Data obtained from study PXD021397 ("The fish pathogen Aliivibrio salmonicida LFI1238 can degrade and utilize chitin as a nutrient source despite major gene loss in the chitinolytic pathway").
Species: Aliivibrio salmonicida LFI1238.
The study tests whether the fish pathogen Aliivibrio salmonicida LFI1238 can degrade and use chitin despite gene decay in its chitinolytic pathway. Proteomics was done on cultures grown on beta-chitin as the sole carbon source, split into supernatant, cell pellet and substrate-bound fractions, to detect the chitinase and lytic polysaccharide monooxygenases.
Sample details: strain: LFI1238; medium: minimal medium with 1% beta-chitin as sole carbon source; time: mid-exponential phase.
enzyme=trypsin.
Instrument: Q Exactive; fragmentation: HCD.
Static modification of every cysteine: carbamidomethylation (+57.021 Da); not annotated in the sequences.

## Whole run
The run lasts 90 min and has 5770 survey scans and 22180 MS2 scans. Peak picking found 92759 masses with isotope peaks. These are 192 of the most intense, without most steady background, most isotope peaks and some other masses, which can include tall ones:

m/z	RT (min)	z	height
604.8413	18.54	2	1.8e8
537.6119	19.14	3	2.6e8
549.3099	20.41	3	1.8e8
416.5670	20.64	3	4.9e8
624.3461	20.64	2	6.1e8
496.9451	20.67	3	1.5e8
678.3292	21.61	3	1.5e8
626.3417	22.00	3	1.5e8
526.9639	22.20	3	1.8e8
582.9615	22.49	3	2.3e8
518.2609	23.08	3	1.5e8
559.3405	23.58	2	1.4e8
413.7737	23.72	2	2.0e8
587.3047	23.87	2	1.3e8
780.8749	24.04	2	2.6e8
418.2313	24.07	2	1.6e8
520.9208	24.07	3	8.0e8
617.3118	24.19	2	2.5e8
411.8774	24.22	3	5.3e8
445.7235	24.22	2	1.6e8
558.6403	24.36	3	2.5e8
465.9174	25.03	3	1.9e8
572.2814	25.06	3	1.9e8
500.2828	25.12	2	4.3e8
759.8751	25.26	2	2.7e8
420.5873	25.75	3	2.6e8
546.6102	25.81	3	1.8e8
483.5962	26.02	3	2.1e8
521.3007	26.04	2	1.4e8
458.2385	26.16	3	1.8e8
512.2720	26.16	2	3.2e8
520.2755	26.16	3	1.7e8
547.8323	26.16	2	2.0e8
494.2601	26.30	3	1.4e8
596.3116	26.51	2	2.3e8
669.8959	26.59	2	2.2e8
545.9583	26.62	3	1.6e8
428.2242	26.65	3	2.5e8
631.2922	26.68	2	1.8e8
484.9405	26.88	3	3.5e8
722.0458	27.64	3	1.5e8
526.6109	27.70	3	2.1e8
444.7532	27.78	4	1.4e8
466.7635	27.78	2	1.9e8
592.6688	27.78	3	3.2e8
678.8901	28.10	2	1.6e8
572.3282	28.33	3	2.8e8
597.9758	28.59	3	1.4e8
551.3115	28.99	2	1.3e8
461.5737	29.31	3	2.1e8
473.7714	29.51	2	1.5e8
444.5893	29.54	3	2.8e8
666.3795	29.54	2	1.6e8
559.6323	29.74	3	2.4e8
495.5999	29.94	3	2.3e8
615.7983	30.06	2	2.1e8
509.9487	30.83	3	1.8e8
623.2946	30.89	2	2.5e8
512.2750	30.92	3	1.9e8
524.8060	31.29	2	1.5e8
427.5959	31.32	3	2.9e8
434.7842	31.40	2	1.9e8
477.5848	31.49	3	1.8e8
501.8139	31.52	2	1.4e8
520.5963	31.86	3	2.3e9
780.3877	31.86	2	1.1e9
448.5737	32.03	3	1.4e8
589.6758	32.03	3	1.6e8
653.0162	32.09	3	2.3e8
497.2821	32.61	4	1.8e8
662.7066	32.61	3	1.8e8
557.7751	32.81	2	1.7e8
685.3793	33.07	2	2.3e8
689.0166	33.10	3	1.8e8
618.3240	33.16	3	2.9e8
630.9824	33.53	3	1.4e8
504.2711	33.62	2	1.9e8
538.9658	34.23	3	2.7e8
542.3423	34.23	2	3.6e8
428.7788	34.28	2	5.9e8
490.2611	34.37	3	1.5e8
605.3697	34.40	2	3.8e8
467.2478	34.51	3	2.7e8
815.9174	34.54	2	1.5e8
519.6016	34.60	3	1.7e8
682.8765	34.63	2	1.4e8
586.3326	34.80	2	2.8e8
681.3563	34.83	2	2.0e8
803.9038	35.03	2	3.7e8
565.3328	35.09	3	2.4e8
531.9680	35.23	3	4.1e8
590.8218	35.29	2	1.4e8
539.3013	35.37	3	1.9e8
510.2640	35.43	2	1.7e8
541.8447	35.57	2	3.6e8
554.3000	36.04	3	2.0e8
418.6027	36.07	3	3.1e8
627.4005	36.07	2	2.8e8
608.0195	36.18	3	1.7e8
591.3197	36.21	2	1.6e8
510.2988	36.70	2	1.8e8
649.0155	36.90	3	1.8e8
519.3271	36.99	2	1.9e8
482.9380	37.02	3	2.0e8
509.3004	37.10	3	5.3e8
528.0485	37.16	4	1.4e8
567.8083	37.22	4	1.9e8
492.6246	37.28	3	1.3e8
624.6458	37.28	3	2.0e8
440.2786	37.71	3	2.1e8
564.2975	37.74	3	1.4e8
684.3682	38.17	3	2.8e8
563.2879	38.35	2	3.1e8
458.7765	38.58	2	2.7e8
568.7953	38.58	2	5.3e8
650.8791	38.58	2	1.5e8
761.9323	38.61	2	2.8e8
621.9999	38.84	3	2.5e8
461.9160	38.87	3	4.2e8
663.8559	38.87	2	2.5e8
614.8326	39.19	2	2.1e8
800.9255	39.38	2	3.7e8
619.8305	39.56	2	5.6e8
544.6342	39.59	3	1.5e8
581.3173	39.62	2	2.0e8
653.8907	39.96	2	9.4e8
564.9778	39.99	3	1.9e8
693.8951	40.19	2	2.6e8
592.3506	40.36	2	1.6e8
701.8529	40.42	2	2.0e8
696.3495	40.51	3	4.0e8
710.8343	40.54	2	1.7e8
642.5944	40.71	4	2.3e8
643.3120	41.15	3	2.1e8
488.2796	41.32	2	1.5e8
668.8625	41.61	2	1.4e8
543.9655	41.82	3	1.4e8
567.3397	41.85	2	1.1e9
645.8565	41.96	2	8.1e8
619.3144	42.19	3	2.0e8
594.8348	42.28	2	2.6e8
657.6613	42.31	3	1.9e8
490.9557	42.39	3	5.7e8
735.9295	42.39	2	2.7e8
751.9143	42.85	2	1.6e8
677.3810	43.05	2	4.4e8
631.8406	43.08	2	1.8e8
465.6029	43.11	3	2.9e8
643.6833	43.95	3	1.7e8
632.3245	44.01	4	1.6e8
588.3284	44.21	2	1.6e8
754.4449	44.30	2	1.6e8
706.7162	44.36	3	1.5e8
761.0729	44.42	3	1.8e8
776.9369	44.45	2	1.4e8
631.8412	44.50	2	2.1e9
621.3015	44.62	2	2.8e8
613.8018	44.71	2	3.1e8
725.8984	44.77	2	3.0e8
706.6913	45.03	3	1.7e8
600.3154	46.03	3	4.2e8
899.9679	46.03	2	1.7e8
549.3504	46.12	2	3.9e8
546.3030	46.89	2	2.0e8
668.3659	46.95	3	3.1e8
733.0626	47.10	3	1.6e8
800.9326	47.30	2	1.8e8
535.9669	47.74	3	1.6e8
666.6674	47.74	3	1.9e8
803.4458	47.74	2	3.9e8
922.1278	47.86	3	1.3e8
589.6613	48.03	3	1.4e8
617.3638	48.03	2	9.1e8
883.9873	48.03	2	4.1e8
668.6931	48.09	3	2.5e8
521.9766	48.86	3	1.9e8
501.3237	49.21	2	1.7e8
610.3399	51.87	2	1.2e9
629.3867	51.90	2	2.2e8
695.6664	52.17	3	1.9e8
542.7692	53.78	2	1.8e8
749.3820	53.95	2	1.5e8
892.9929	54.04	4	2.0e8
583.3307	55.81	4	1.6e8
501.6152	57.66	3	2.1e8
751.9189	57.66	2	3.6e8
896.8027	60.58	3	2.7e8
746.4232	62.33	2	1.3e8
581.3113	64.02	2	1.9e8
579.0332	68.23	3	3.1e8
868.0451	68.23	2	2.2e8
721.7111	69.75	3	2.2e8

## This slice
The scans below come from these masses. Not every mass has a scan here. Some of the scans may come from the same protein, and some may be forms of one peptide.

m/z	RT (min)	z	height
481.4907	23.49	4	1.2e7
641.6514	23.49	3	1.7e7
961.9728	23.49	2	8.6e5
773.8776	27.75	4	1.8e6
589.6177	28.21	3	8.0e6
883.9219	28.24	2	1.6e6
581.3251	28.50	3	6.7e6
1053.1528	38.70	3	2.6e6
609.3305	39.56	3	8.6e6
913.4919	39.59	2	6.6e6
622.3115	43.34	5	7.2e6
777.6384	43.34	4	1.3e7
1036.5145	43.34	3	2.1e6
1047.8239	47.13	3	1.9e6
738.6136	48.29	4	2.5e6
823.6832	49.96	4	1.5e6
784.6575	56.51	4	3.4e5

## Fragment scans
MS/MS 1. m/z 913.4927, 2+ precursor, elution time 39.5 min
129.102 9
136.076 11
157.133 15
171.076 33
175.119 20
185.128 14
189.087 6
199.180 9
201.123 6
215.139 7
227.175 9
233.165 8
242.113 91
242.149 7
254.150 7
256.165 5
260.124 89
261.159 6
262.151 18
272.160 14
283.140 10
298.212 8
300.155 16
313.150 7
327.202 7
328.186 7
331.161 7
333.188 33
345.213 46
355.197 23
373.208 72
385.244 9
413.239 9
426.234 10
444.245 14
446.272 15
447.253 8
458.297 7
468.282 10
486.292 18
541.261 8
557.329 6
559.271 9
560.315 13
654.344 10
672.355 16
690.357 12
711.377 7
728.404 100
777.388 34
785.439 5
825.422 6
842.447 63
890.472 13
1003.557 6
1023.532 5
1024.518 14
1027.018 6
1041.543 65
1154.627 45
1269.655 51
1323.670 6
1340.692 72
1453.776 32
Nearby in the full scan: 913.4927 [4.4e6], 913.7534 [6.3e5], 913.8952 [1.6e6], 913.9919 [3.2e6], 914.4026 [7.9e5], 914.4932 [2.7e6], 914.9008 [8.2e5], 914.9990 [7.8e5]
Ion assignments: 175.119 = y1 +R; 262.151 = y2 +S; 333.188 = y3 +A; 446.272 = y4 +I; 560.315 = y5 +N; 728.404 = y7 +PA; 842.447 = y8 +N; 1041.543 = y10 +QA; 1154.627 = y11 +L; 1269.655 = y12 +D; 1340.692 = y13 +A; 1453.776 = y14 +I; 189.087 = b2 +TS; 260.124 = b3 +A; 373.208 = b4 +I; 486.292 = b5 +I; 557.329 = b6 +A; 672.355 = b7 +D; 785.439 = b8 +L; 711.377 = y7-NH3; 825.422 = y8-NH3; 1023.532 = y10-H2O; 1024.518 = y10-NH3; 1323.670 = y13-NH3; 171.076 = b2-H2O; 242.113 = b3-H2O; 355.197 = b4-H2O; 468.282 = b5-H2O; 654.344 = b7-H2O; 345.213 = a4; 458.297 = a5; 157.133 = int(AI-CO); 185.128 = int(AI); 199.180 = int(II-CO); 227.175 = int(II); 242.149 = int(LQ); 254.150 = int(SAI-H2O); 272.160 = int(SAI); 283.140 = int(ANP); 298.212 = int(AII); 300.155 = int(IAD); 385.244 = int(SAII); 413.239 = int(IIAD)
Putative peptide: TSAIIADLQANPANIASR, 0.99
From: Transketolase (tktA, B6EMW0)

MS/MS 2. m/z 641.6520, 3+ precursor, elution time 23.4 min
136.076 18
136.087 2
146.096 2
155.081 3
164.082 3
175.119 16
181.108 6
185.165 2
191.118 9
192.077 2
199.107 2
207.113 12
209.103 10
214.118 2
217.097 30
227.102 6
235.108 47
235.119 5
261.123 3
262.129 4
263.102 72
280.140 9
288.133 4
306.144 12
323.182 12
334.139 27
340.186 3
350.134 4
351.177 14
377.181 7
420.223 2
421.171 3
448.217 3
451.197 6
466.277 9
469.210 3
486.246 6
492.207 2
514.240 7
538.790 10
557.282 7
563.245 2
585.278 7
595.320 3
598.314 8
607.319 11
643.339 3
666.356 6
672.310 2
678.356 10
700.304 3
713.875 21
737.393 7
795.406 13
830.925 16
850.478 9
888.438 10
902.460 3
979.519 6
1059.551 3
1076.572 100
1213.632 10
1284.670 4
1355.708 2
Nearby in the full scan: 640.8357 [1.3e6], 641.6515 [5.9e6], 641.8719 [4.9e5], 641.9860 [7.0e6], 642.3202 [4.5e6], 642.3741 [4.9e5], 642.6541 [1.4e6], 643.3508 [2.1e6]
Ion assignments: 175.119 = y1 +R; 466.277 = y3 +YK; 595.320 = y4 +E; 666.356 = y5 +A; 737.393 = y6 +A; 850.478 = y7 +L; 979.519 = y8 +E; 1076.572 = y9 +P; 538.790 = y9++; 1213.632 = y10 +H; 607.319 = y10++; 1284.670 = y11 +A; 1355.708 = y12 +A; 678.356 = y12++; 713.875 = y13++ +A; 795.406 = y14++ +Y; 830.925 = y15++ +A; 888.438 = y16++ +D; 263.102 = b2 +FD; 334.139 = b3 +A; 1059.551 = y9-NH3; 598.314 = y10-H2O++; 235.108 = a2; 306.144 = a3; 181.108 = int(AH-CO); 199.107 = int(PE-CO); 209.103 = int(AH); 214.118 = int(AAA); 227.102 = int(PE); 235.119 = int(HP); 280.140 = int(AAH); 340.186 = int(PEL); 350.134 = int(DAY); 351.177 = int(AAAH); 377.181 = int(AYAA); 421.171 = int(DAYA); 136.076 = imm Y
Putative peptide: FDAYAAAHPELAAEYKR, 0.99
From: Transketolase (tktA, B6EMW0)

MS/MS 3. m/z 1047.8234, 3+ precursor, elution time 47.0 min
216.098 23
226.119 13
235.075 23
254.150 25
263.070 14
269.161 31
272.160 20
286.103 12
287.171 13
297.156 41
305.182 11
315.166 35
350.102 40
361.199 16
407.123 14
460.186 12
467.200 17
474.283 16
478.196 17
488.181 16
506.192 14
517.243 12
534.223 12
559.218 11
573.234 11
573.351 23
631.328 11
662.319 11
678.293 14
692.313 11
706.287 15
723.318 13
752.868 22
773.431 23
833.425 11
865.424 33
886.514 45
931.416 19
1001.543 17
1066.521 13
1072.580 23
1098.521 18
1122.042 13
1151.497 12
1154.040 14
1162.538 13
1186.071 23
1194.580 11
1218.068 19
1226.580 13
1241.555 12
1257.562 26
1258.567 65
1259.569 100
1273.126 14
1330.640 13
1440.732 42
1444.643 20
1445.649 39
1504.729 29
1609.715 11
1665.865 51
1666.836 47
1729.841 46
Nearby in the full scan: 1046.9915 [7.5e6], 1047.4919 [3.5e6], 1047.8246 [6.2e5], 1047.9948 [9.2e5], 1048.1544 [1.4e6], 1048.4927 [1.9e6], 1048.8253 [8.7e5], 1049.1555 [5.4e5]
Ion assignments: 361.199 = y2 +WR; 474.283 = y3 +L; 573.351 = y4 +V; 773.431 = y6 +AE; 886.514 = y7 +I; 1001.543 = y8 +D; 1072.580 = y9 +A; 1504.729 = y13; 752.868 = y13++; 1729.841 = y16 +PGA; 865.424 = y16++; 1098.521 = y21++; 1226.580 = y23++ +QQ; 272.160 = b3 +ALS; 534.223 = b5 +M(ox)D; 1440.732 = y13-CH4SO; 833.425 = y16-CH4SO++; 1066.521 = y21-CH4SO++; 1154.040 = y22-NH3++; 1194.580 = y23-CH4SO++; 1218.068 = y23-NH3++; 254.150 = b3-H2O; 573.234 = b6-H2O; 1257.562 = b13-H2O; 226.119 = int(PGA); 350.102 = int(SM(ox)D); 407.123 = int(SM(ox)DG)
Putative peptide: ALSM(ox)DGVQQANSGHPGAPMGM(ox)ADIAEVLWR, 0.55; else ALSM(ox)DGVQQANSGHPGAPM(ox)GMADIAEVLWR, 0.30
Too few site-determining ions to place the modification firmly.
From: Transketolase (tktA, B6EMW0)

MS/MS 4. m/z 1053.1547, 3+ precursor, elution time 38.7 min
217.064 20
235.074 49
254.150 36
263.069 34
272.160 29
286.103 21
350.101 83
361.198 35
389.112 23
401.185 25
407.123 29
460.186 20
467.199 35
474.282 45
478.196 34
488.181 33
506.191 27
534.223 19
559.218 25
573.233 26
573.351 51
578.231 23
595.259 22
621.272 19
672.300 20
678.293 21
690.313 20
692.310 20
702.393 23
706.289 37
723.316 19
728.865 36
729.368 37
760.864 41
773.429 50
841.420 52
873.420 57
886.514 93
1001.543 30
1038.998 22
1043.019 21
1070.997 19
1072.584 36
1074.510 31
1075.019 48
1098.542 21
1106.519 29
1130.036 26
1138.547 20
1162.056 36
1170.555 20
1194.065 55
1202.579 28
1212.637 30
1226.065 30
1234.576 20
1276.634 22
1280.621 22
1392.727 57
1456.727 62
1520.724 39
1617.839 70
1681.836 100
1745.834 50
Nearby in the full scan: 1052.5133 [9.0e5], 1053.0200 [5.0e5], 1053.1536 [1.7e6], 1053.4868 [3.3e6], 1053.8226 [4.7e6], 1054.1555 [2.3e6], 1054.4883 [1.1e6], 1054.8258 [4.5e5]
Ion assignments: 361.198 = y2 +WR; 474.282 = y3 +L; 573.351 = y4 +V; 702.393 = y5 +E; 773.429 = y6 +A; 886.514 = y7 +I; 1001.543 = y8 +D; 1072.584 = y9 +A; 1520.724 = y13; 760.864 = y13++; 1745.834 = y16 +PGA; 873.420 = y16++; 1070.997 = y20++; 1106.519 = y21++ +A; 1170.555 = y22++ +Q; 1234.576 = y23++ +Q; 272.160 = b3 +ALS; 534.223 = b5 +M(ox)D; 690.313 = b7 +GV; 1226.065 = y23-NH3++; 254.150 = b3-H2O; 401.185 = b4-H2O; 573.233 = b6-H2O; 672.300 = b7-H2O; 350.101 = int(SM(ox)D); 407.123 = int(SM(ox)DG)
Putative peptide: ALSM(ox)DGVQQANSGHPGAPMGM(diox)ADIAEVLWR, 0.60; else ALSM(ox)DGVQQANSGHPGAPM(diox)GMADIAEVLWR, 0.25
Too few site-determining ions to place the modification firmly.
From: Transketolase (tktA, B6EMW0)

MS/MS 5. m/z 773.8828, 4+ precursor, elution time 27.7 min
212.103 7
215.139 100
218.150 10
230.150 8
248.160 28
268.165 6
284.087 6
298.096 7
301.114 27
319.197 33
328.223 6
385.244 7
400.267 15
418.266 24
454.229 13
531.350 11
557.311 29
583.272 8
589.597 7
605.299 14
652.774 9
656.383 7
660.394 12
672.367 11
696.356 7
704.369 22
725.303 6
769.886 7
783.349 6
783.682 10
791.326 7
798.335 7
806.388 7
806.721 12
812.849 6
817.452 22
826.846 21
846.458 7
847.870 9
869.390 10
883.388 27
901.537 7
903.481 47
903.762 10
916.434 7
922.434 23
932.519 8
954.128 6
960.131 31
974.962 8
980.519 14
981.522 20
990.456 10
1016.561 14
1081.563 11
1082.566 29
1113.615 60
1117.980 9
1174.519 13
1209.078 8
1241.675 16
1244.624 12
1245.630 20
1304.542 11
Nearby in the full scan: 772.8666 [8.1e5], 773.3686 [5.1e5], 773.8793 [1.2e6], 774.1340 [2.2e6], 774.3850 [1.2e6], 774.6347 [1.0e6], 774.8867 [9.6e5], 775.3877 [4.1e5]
Ion assignments: 248.160 = y2 +TK; 319.197 = y3 +A; 418.266 = y4 +V; 531.350 = y5 +I; 660.394 = y6 +E; 846.458 = y8 +AD; 903.481 = y9 +G; 1016.561 = y10 +L; 1113.615 = y11 +P; 557.311 = y11++; 1241.675 = y13 +GA; 769.886 = y15++ +CH; 974.962 = y19++; 1209.078 = y23++; 806.388 = y23+++; 922.434 = y27+++; 960.131 = y28+++ +I; 215.139 = b2 +TI; 328.223 = b3 +I; 385.244 = b4 +G; 990.456 = b19++; 230.150 = y2-H2O; 212.103 = int(PN); 268.165 = int(PLG); 298.096 = int(CH); 454.229 = int(PLGAD); 583.272 = int(PLGADE); 806.721 = y23+++ isotope
Putative peptide: TIIGFGSPNKEGTHDCHGAPLGADEIVATK, 0.99
From: Transketolase (tktA, B6EMW0)
Likely also present: NGEYTYIVNTASGR (2+, m/z 772.87): 301.114 = b3; 605.299 = y6; 704.369 = y7; 817.452 = y8; 980.519 = y9; 1081.563 = y10; 1244.624 = y11

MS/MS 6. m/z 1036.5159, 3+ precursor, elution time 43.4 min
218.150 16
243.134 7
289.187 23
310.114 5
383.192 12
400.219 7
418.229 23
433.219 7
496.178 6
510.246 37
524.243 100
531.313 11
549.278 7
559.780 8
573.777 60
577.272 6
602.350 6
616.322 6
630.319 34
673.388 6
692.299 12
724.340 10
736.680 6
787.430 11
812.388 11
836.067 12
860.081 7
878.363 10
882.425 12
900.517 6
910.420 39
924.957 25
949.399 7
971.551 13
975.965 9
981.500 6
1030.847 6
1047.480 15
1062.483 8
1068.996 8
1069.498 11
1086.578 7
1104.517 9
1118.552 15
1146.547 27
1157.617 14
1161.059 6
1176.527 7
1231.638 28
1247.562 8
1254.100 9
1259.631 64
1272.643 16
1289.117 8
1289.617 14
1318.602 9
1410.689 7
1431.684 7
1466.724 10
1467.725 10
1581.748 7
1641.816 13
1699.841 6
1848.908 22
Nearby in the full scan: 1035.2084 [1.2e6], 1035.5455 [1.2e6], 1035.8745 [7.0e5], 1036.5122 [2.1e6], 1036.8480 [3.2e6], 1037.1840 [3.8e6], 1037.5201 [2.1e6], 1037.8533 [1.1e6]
Ion assignments: 218.150 = y2 +AK; 289.187 = y3 +A; 418.229 = y4 +E; 531.313 = y5 +I; 602.350 = y6 +A; 673.388 = y7 +A; 787.430 = y8 +N; 900.517 = y9 +I; 971.551 = y10 +A; 1086.578 = y11 +D; 1157.617 = y12 +A; 1272.643 = y13 +D; 1466.724 = y15 +GH; 1581.748 = y16 +D; 1848.908 = y19 +PAV; 924.957 = y19++; 981.500 = y20++ +I; 433.219 = b3 +RFE; 724.340 = b6 +AYG; 910.420 = b7 +W; 1047.480 = b8 +H; 524.243 = b8++; 1146.547 = b9 +V; 573.777 = b9++; 1259.631 = b10 +I; 630.319 = b10++; 1641.816 = b14; 975.965 = b17++ +GHD; 1068.996 = b19++ +AD; 1104.517 = b20++ +A; 1161.059 = b21++ +I; 1289.117 = b24++ +NAA; 400.219 = y4-H2O; 1410.689 = b12-NH3; 882.425 = a7; 1118.552 = a9; 1231.638 = a10; 1030.847 = prec-NH3+++; 243.134 = int(IE); 310.114 = int(DGH); 383.192 = int(PAVD); 577.272 = int(PAVDGH); 1069.498 = b19++ isotope; 1289.617 = b24++ isotope; 1467.725 = y15 isotope
Putative peptide: RFEAYGWHVIPAVDGHDADAINAAIEAAK, 0.99
From: Transketolase (tktA, B6EMW0)

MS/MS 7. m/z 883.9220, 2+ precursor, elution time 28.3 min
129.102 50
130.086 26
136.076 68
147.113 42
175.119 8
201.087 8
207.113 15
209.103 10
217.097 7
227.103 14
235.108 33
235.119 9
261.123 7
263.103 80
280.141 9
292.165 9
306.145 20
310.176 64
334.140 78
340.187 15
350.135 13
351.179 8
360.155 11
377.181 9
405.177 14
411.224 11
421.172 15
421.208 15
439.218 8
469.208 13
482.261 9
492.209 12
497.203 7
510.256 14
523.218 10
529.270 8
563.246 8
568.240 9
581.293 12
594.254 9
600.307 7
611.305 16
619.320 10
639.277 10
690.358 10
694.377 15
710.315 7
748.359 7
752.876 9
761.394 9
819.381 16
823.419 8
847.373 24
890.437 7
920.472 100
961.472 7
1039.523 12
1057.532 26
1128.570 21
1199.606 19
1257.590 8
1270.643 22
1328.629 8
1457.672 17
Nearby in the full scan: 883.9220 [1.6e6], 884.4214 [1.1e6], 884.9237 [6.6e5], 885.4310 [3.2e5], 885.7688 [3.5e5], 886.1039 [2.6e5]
Compared with scan 2, the neutral mass is about 156.10 Da lighter. Recurring here: scan 2's b2 and b3. Shifted by that mass: scan 2's y3 to 310.176 (y2 here), y4 to 439.218 (y3 here), y5 to 510.256 (y4 here), y6 to 581.293 (y5 here), y7 to 694.377 (y6 here).
Ion assignments: 147.113 = y1 +K; 310.176 = y2 +Y; 439.218 = y3 +E; 510.256 = y4 +A; 581.293 = y5 +A; 694.377 = y6 +L; 823.419 = y7 +E; 920.472 = y8 +P; 1057.532 = y9 +H; 529.270 = y9++; 1128.570 = y10 +A; 1199.606 = y11 +A; 600.307 = y11++; 1270.643 = y12 +A; 752.876 = y14++ +AY; 263.103 = b2 +FD; 334.140 = b3 +A; 497.203 = b4 +Y; 568.240 = b5 +A; 639.277 = b6 +A; 710.315 = b7 +A; 847.373 = b8 +H; 1257.590 = b12; 1328.629 = b13 +A; 1457.672 = b14 +E; 129.102 = y1-H2O; 130.086 = y1-NH3; 292.165 = y2-H2O; 421.208 = y3-H2O; 1039.523 = y9-H2O; 235.108 = a2; 306.145 = a3; 469.208 = a4; 819.381 = a8; 201.087 = int(AE); 209.103 = int(AH); 227.103 = int(PE); 235.119 = int(HP); 280.141 = int(AAH); 340.187 = int(PEL); 350.135 = int(DAY); 351.179 = int(AAAH); 377.181 = int(AYAA); 411.224 = int(PELA); 421.172 = int(DAYA); 482.261 = int(PELAA); 611.305 = int(PELAAE); 136.076 = imm Y
Putative peptide: FDAYAAAHPELAAEYK, 0.99
From: Transketolase (tktA, B6EMW0)

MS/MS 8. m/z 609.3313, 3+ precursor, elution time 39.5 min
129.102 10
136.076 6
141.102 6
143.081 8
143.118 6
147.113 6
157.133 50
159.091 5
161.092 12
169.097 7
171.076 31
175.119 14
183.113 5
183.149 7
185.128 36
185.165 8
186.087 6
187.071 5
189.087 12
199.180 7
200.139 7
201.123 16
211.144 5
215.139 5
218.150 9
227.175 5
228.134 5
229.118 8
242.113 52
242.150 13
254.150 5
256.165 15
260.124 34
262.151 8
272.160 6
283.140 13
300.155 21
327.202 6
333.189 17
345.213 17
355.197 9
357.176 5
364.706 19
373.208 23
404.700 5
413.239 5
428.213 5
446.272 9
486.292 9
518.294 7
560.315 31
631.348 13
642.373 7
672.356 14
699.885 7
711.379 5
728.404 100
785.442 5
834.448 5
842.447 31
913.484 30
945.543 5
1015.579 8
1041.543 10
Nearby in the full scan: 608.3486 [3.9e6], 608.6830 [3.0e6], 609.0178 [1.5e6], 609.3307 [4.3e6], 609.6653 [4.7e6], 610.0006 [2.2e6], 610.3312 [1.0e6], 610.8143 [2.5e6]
Same neutral mass as scan 1, at another charge and at about the same time. Recurring here: that scan's y1, y2, y3, y4, y5, y7, y8 and y10.
Ion assignments: 175.119 = y1 +R; 262.151 = y2 +S; 333.189 = y3 +A; 446.272 = y4 +I; 560.315 = y5 +N; 631.348 = y6 +A; 728.404 = y7 +P; 364.706 = y7++; 842.447 = y8 +N; 1041.543 = y10 +QA; 189.087 = b2 +TS; 260.124 = b3 +A; 373.208 = b4 +I; 486.292 = b5 +I; 672.356 = b7 +AD; 785.442 = b8 +L; 711.379 = y7-NH3; 171.076 = b2-H2O; 242.113 = b3-H2O; 355.197 = b4-H2O; 161.092 = a2; 345.213 = a4; 141.102 = int(PA-CO); 157.133 = int(AI-CO); 169.097 = int(PA); 185.128 = int(AI); 186.087 = int(AN); 187.071 = int(AD); 199.180 = int(II-CO); 200.139 = int(NI-CO); 201.123 = int(DL-CO); 227.175 = int(II); 228.134 = int(NI); 229.118 = int(DL); 242.150 = int(LQ); 254.150 = int(SAI-H2O); 272.160 = int(SAI); 283.140 = int(ANP); 300.155 = int(IAD); 357.176 = int(DLQ); 413.239 = int(IIAD); 428.213 = int(ADLQ)
Putative peptide: TSAIIADLQANPANIASR, 0.99
From: Transketolase (tktA, B6EMW0)

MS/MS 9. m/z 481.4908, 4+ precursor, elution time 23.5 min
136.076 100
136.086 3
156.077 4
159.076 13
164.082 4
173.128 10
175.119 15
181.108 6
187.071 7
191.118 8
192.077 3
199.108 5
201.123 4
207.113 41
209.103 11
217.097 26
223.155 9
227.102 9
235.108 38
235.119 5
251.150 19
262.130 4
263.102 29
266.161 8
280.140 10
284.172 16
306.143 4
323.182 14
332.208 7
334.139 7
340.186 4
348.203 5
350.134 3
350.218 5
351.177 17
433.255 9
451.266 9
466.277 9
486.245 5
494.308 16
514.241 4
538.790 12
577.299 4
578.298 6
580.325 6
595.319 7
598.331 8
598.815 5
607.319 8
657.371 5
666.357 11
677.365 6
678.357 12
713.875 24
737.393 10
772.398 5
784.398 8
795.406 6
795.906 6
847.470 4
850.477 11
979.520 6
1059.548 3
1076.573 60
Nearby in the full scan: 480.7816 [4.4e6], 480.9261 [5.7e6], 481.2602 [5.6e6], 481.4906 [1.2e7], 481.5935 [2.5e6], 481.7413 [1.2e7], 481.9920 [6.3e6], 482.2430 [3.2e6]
Same neutral mass as scan 2, in a different charge state and at about the same time. Recurring here: that scan's y7, y8, y9, y9++, y10++, y12++, y13++ and y14++.
Ion assignments: 175.119 = y1 +R; 466.277 = y3 +YK; 595.319 = y4 +E; 666.357 = y5 +A; 737.393 = y6 +A; 850.477 = y7 +L; 979.520 = y8 +E; 1076.573 = y9 +P; 538.790 = y9++; 607.319 = y10++ +H; 678.357 = y12++ +AA; 713.875 = y13++ +A; 795.406 = y14++ +Y; 263.102 = b2 +FD; 334.139 = b3 +A; 578.298 = y4-NH3; 1059.548 = y9-NH3; 235.108 = a2; 306.143 = a3; 159.076 = int(DA-CO); 181.108 = int(AH-CO); 187.071 = int(DA); 199.108 = int(PE-CO); 209.103 = int(AH); 227.102 = int(PE); 235.119 = int(HP); 280.140 = int(AAH); 340.186 = int(PEL); 350.134 = int(DAY); 351.177 = int(AAAH); 136.076 = imm Y; 795.906 = y14++ isotope
Putative peptide: FDAYAAAHPELAAEYKR, 0.99
From: Transketolase (tktA, B6EMW0)
Likely also present: HLVTFADYPIHK (3+, m/z 480.93): 251.150 = b2; 284.172 = y2; 350.218 = b3; 451.266 = b4; 494.308 = y4; 598.331 = b5; 657.371 = y5; 772.398 = y6; 784.398 = b7

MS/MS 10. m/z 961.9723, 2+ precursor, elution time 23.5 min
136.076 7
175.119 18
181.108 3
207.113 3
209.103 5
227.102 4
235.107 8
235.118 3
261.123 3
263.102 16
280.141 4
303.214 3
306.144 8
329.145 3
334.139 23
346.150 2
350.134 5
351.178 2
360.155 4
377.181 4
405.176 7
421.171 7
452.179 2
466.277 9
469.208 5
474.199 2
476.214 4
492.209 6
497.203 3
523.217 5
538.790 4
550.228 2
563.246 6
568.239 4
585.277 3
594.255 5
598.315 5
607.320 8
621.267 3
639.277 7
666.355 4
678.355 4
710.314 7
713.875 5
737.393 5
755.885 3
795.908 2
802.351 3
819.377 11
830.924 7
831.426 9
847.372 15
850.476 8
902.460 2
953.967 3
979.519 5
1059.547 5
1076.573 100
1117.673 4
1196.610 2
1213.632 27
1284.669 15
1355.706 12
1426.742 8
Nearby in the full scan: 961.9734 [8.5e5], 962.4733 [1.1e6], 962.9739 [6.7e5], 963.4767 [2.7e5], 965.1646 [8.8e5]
Same neutral mass as scan 9, at another charge and at about the same time. Shared peaks include that scan's y6, y7, y8, y9, y9++, y10++, y12++ and y13++.
Ion assignments: 175.119 = y1 +R; 303.214 = y2 +K; 466.277 = y3 +Y; 666.355 = y5 +AE; 737.393 = y6 +A; 850.476 = y7 +L; 979.519 = y8 +E; 1076.573 = y9 +P; 538.790 = y9++; 1213.632 = y10 +H; 607.320 = y10++; 1284.669 = y11 +A; 1355.706 = y12 +A; 678.355 = y12++; 1426.742 = y13 +A; 713.875 = y13++; 830.924 = y15++ +AY; 263.102 = b2 +FD; 334.139 = b3 +A; 497.203 = b4 +Y; 568.239 = b5 +A; 639.277 = b6 +A; 710.314 = b7 +A; 847.372 = b8 +H; 1059.547 = y9-NH3; 1196.610 = y10-NH3; 598.315 = y10-H2O++; 550.228 = b5-H2O; 621.267 = b6-H2O; 235.107 = a2; 306.144 = a3; 469.208 = a4; 819.377 = a8; 181.108 = int(AH-CO); 209.103 = int(AH); 227.102 = int(PE); 235.118 = int(HP); 280.141 = int(AAH); 350.134 = int(DAY); 351.178 = int(AAAH); 377.181 = int(AYAA); 421.171 = int(DAYA); 136.076 = imm Y; 831.426 = y15++ isotope
Putative peptide: FDAYAAAHPELAAEYKR, 0.99
From: Transketolase (tktA, B6EMW0)

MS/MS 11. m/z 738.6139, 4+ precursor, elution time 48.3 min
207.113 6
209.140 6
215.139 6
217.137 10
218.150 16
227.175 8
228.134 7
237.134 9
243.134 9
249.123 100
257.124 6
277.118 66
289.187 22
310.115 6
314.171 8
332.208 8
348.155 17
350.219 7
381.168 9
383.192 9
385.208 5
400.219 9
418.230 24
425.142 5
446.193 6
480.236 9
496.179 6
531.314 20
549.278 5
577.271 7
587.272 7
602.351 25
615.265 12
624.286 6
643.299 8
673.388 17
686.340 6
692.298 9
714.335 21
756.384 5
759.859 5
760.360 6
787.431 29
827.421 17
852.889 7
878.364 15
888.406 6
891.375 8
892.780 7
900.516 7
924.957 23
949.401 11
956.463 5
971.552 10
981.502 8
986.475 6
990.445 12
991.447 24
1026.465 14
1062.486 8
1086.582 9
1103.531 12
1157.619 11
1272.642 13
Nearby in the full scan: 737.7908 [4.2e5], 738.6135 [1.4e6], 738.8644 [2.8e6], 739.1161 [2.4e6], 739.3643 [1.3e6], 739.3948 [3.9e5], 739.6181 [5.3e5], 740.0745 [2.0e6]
Compared with scan 6, this peptide measures about 156.10 Da lighter. Recurring here: that scan's y8, y9, y10, y11, y12, y13, y19++ and y20++. Shifted by that mass, divided by the ion's charge: scan 6's b3 to 277.118 (b2 here), b8 to 891.375 (b7 here), b8++ to 446.193 (b7++ here), b9 to 990.445 (b8 here), b10 to 1103.531 (b9 here).
Ion assignments: 218.150 = y2 +AK; 289.187 = y3 +A; 418.230 = y4 +E; 531.314 = y5 +I; 602.351 = y6 +A; 673.388 = y7 +A; 787.431 = y8 +N; 900.516 = y9 +I; 971.552 = y10 +A; 1086.582 = y11 +D; 1157.619 = y12 +A; 1272.642 = y13 +D; 924.957 = y19++; 981.502 = y20++ +I; 277.118 = b2 +FE; 348.155 = b3 +A; 891.375 = b7; 446.193 = b7++; 990.445 = b8 +V; 1103.531 = b9 +I; 1026.465 = b19++; 760.360 = b21+++ +IN; 400.219 = y4-H2O; 249.123 = a2; 209.140 = int(HV-CO); 215.139 = int(IE-CO); 228.134 = int(IN); 237.134 = int(HV); 243.134 = int(IE); 257.124 = int(NAA); 310.115 = int(DGH); 314.171 = int(AIE); 350.219 = int(HVI); 381.168 = int(GWH); 383.192 = int(PAVD); 385.208 = int(AAIE); 425.142 = int(DGHD); 480.236 = int(GWHV); 577.271 = int(PAVDGH)
Putative peptide: FEAYGWHVIPAVDGHDADAINAAIEAAK, 0.99
From: Transketolase (tktA, B6EMW0)

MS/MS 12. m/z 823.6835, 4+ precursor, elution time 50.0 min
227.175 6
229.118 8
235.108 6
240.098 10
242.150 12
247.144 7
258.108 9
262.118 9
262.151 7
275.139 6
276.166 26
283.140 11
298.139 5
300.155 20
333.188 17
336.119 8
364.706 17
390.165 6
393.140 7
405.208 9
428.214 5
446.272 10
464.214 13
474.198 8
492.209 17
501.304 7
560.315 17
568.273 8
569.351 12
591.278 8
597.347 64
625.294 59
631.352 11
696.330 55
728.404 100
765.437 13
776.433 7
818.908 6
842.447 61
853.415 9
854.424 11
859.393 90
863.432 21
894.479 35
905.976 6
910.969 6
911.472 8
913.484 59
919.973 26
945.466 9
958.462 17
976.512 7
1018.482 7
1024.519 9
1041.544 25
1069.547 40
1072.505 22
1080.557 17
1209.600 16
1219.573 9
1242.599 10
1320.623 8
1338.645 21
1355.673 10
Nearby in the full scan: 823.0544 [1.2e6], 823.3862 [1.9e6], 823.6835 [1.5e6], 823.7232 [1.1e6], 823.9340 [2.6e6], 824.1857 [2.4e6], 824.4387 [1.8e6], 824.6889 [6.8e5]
Relative to scan 8, this peptide measures about 1465.73 Da heavier. Recurring here: scan 8's y3, y4, y5, y6, y7, y7++, y8 and y10.
Ion assignments: 262.151 = y2 +SR; 333.188 = y3 +A; 446.272 = y4 +I; 560.315 = y5 +N; 631.352 = y6 +A; 728.404 = y7 +P; 364.706 = y7++; 842.447 = y8 +N; 913.484 = y9 +A; 1041.544 = y10 +Q; 597.347 = b6; 765.437 = b8 +PA; 894.479 = b9 +E; 1080.557 = b10 +W; 1209.600 = b11 +E; 1338.645 = b12 +E; 863.432 = b16++; 919.973 = b17++ +I; 976.512 = b18++ +I; 1069.547 = b20++ +AD; 911.472 = b26+++; 1024.519 = y10-NH3; 1320.623 = b12-H2O; 818.908 = b15-H2O++; 854.424 = b16-H2O++; 910.969 = b17-H2O++; 569.351 = a6; 227.175 = int(II); 229.118 = int(DL); 242.150 = int(LQ); 283.140 = int(ANP); 298.139 = int(PAE); 300.155 = int(IAD); 428.214 = int(ADLQ)
Putative peptide: RVNGGLPAEWEEKTSAIIADLQANPANIASR, 0.99
From: Transketolase (tktA, B6EMW0)

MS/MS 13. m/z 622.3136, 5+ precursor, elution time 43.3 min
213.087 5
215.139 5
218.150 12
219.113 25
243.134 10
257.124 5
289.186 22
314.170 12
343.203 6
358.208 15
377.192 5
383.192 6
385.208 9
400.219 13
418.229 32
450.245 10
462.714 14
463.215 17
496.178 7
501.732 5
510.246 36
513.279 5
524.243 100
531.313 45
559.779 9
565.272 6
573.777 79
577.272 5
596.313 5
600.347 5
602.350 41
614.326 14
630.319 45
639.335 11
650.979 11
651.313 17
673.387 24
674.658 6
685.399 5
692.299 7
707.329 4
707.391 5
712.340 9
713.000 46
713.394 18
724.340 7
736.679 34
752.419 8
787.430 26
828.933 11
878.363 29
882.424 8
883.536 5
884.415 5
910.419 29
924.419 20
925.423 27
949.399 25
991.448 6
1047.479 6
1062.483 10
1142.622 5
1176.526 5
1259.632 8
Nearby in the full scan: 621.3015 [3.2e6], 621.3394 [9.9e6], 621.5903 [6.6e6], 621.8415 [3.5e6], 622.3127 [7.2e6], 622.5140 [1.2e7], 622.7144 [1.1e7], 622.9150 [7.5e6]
Same neutral mass as scan 6, in a different charge state and at about the same time. The peaks in common include that scan's b10++, y2, y3, y4, y5, y6, y7 and y8.
Ion assignments: 218.150 = y2 +AK; 289.186 = y3 +A; 418.229 = y4 +E; 531.313 = y5 +I; 602.350 = y6 +A; 673.387 = y7 +A; 787.430 = y8 +N; 724.340 = b6; 910.419 = b7 +W; 1047.479 = b8 +H; 524.243 = b8++; 573.777 = b9++ +V; 1259.632 = b10 +I; 630.319 = b10++; 650.979 = b17+++; 674.658 = b18+++ +A; 713.000 = b19+++ +D; 736.679 = b20+++ +A; 400.219 = y4-H2O; 882.424 = a7; 215.139 = int(IE-CO); 243.134 = int(IE); 257.124 = int(NAA); 314.170 = int(AIE); 383.192 = int(PAVD); 385.208 = int(AAIE); 577.272 = int(PAVDGH); 651.313 = b17+++ isotope
Putative peptide: RFEAYGWHVIPAVDGHDADAINAAIEAAK, 0.99
From: Transketolase (tktA, B6EMW0)
Likely also present: AGRIDTVLGDASALEEGLLNKPGGK (4+, m/z 621.09): 358.208 = y4; 513.279 = b5; 600.347 = y6; 614.326 = b6; 713.394 = b7; 883.536 = y9

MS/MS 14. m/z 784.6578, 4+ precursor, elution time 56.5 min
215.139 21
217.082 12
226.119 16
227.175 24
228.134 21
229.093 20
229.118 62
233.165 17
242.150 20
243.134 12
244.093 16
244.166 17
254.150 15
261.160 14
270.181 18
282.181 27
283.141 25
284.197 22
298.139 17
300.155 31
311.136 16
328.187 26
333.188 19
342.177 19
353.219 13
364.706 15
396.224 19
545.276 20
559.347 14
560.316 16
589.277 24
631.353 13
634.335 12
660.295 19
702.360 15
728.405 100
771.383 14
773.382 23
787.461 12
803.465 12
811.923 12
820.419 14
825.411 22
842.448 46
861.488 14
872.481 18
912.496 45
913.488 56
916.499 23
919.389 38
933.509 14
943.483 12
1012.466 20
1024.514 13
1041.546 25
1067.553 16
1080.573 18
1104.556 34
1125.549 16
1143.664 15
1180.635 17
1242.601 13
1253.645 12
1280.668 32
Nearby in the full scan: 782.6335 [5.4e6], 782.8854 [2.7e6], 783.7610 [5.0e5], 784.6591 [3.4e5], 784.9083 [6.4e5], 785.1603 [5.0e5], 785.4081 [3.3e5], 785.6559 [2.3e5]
Against scan 12, the neutral mass is about 156.10 Da lighter. Recurring here: that scan's y3, y5, y6, y7, y7++, y8, y9 and y10.
Ion assignments: 333.188 = y3 +ASR; 560.316 = y5 +NI; 631.353 = y6 +A; 728.405 = y7 +P; 364.706 = y7++; 842.448 = y8 +N; 913.488 = y9 +A; 1041.546 = y10 +Q; 1024.514 = y10-NH3; 311.136 = b4-NH3; 228.134 = int(GGL); 229.093 = int(NGG); 282.181 = int(LPA); 283.141 = int(ANP); 298.139 = int(PAE); 300.155 = int(IAD); 342.177 = int(NGGL); 396.224 = int(PANI)
Putative peptide: VNGGLPAEWEEKTSAIIADLQANPANIASR, 0.60
From: Transketolase (tktA, B6EMW0), if the peptide is right

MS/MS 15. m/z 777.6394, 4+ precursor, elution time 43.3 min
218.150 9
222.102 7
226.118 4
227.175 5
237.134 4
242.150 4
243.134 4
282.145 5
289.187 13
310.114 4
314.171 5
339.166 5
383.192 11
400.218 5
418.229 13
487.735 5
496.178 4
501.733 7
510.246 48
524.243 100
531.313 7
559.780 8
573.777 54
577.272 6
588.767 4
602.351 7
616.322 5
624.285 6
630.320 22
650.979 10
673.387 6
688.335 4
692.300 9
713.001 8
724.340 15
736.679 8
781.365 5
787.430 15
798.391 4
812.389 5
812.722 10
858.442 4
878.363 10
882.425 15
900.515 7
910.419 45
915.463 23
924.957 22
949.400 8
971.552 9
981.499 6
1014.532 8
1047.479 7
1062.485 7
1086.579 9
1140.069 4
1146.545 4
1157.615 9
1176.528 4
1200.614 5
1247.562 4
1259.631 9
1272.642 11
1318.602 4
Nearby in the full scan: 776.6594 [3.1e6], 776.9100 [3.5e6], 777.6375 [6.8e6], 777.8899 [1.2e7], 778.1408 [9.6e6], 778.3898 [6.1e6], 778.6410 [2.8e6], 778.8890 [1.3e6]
Same neutral mass as scan 6, in a different charge state and at about the same time. Recurring here: that scan's y8, y9, y10, y11, y12, y13, y19++ and y20++.
Ion assignments: 218.150 = y2 +AK; 289.187 = y3 +A; 418.229 = y4 +E; 531.313 = y5 +I; 602.351 = y6 +A; 673.387 = y7 +A; 787.430 = y8 +N; 900.515 = y9 +I; 971.552 = y10 +A; 1086.579 = y11 +D; 1157.615 = y12 +A; 1272.642 = y13 +D; 924.957 = y19++; 981.499 = y20++ +I; 724.340 = b6; 910.419 = b7 +W; 1047.479 = b8 +H; 524.243 = b8++; 1146.545 = b9 +V; 573.777 = b9++; 1259.631 = b10 +I; 630.320 = b10++; 650.979 = b17+++; 713.001 = b19+++ +AD; 736.679 = b20+++ +A; 812.389 = b22+++ +IN; 400.218 = y4-H2O; 882.425 = a7; 237.134 = int(HV); 243.134 = int(IE); 310.114 = int(DGH); 314.171 = int(AIE); 383.192 = int(PAVD); 577.272 = int(PAVDGH); 812.722 = b22+++ isotope
Putative peptide: RFEAYGWHVIPAVDGHDADAINAAIEAAK, 0.99
From: Transketolase (tktA, B6EMW0)

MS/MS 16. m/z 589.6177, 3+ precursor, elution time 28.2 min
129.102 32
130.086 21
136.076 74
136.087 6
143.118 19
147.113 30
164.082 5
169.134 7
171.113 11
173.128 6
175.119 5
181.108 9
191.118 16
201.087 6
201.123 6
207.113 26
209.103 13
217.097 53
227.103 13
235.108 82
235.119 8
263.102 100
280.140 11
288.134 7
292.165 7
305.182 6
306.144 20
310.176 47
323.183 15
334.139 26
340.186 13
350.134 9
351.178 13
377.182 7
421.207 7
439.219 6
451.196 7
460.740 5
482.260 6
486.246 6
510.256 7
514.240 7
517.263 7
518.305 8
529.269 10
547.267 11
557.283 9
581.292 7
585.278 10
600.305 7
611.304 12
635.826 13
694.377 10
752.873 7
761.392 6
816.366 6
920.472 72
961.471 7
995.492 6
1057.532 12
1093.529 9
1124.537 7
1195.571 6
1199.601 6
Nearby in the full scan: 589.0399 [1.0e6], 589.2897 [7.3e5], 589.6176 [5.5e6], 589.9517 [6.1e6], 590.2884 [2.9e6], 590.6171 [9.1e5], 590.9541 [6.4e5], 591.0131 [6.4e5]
The same neutral mass as scan 7, at another charge and at about the same time. Recurring here: scan 7's y5, y6, y8, y9, y9++, y11, y11++ and y14++.
Ion assignments: 147.113 = y1 +K; 310.176 = y2 +Y; 439.219 = y3 +E; 510.256 = y4 +A; 581.292 = y5 +A; 694.377 = y6 +L; 920.472 = y8 +PE; 460.740 = y8++; 1057.532 = y9 +H; 529.269 = y9++; 1199.601 = y11 +AA; 600.305 = y11++; 635.826 = y12++ +A; 752.873 = y14++ +AY; 263.102 = b2 +FD; 334.139 = b3 +A; 129.102 = y1-H2O; 130.086 = y1-NH3; 292.165 = y2-H2O; 421.207 = y3-H2O; 235.108 = a2; 306.144 = a3; 181.108 = int(AH-CO); 201.087 = int(AE); 209.103 = int(AH); 227.103 = int(PE); 235.119 = int(HP); 280.140 = int(AAH); 340.186 = int(PEL); 350.134 = int(DAY); 351.178 = int(AAAH); 377.182 = int(AYAA); 482.260 = int(PELAA); 611.304 = int(PELAAE); 136.076 = imm Y
Putative peptide: FDAYAAAHPELAAEYK, 0.99
From: Transketolase (tktA, B6EMW0)

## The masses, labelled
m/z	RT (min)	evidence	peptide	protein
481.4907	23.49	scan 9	FDAYAAAHPELAAEYKR	tktA
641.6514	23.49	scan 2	FDAYAAAHPELAAEYKR	tktA
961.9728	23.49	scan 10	FDAYAAAHPELAAEYKR	tktA
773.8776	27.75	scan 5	TIIGFGSPNKEGTHDCHGAPLGADEIVATK	tktA
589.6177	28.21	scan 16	FDAYAAAHPELAAEYK	tktA
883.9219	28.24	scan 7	FDAYAAAHPELAAEYK	tktA
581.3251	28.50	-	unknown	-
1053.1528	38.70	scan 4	ALSM(ox)DGVQQANSGHPGAPMGM(diox)ADIAEVLWR (site uncertain)	tktA
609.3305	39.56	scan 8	TSAIIADLQANPANIASR	tktA
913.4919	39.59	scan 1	TSAIIADLQANPANIASR	tktA
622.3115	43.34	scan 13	RFEAYGWHVIPAVDGHDADAINAAIEAAK	tktA
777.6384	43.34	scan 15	RFEAYGWHVIPAVDGHDADAINAAIEAAK	tktA
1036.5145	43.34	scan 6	RFEAYGWHVIPAVDGHDADAINAAIEAAK	tktA
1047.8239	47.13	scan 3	ALSM(ox)DGVQQANSGHPGAPMGM(ox)ADIAEVLWR (site uncertain)	tktA
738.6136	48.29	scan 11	FEAYGWHVIPAVDGHDADAINAAIEAAK	tktA
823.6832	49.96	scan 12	RVNGGLPAEWEEKTSAIIADLQANPANIASR	tktA
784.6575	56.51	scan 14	VNGGLPAEWEEKTSAIIADLQANPANIASR (uncertain)	tktA, if the peptide is right

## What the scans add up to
- Scans 1, 2, 3, 4, 5, 6, 7, 8, 9, 10, 11, 12, 13, 15 and 16: 8 peptides of Transketolase (tktA, B6EMW0). These scans cover residues 13-42, 204-232, 245-274 and 311-358 of its 665 residues. Scan 14 may belong here too.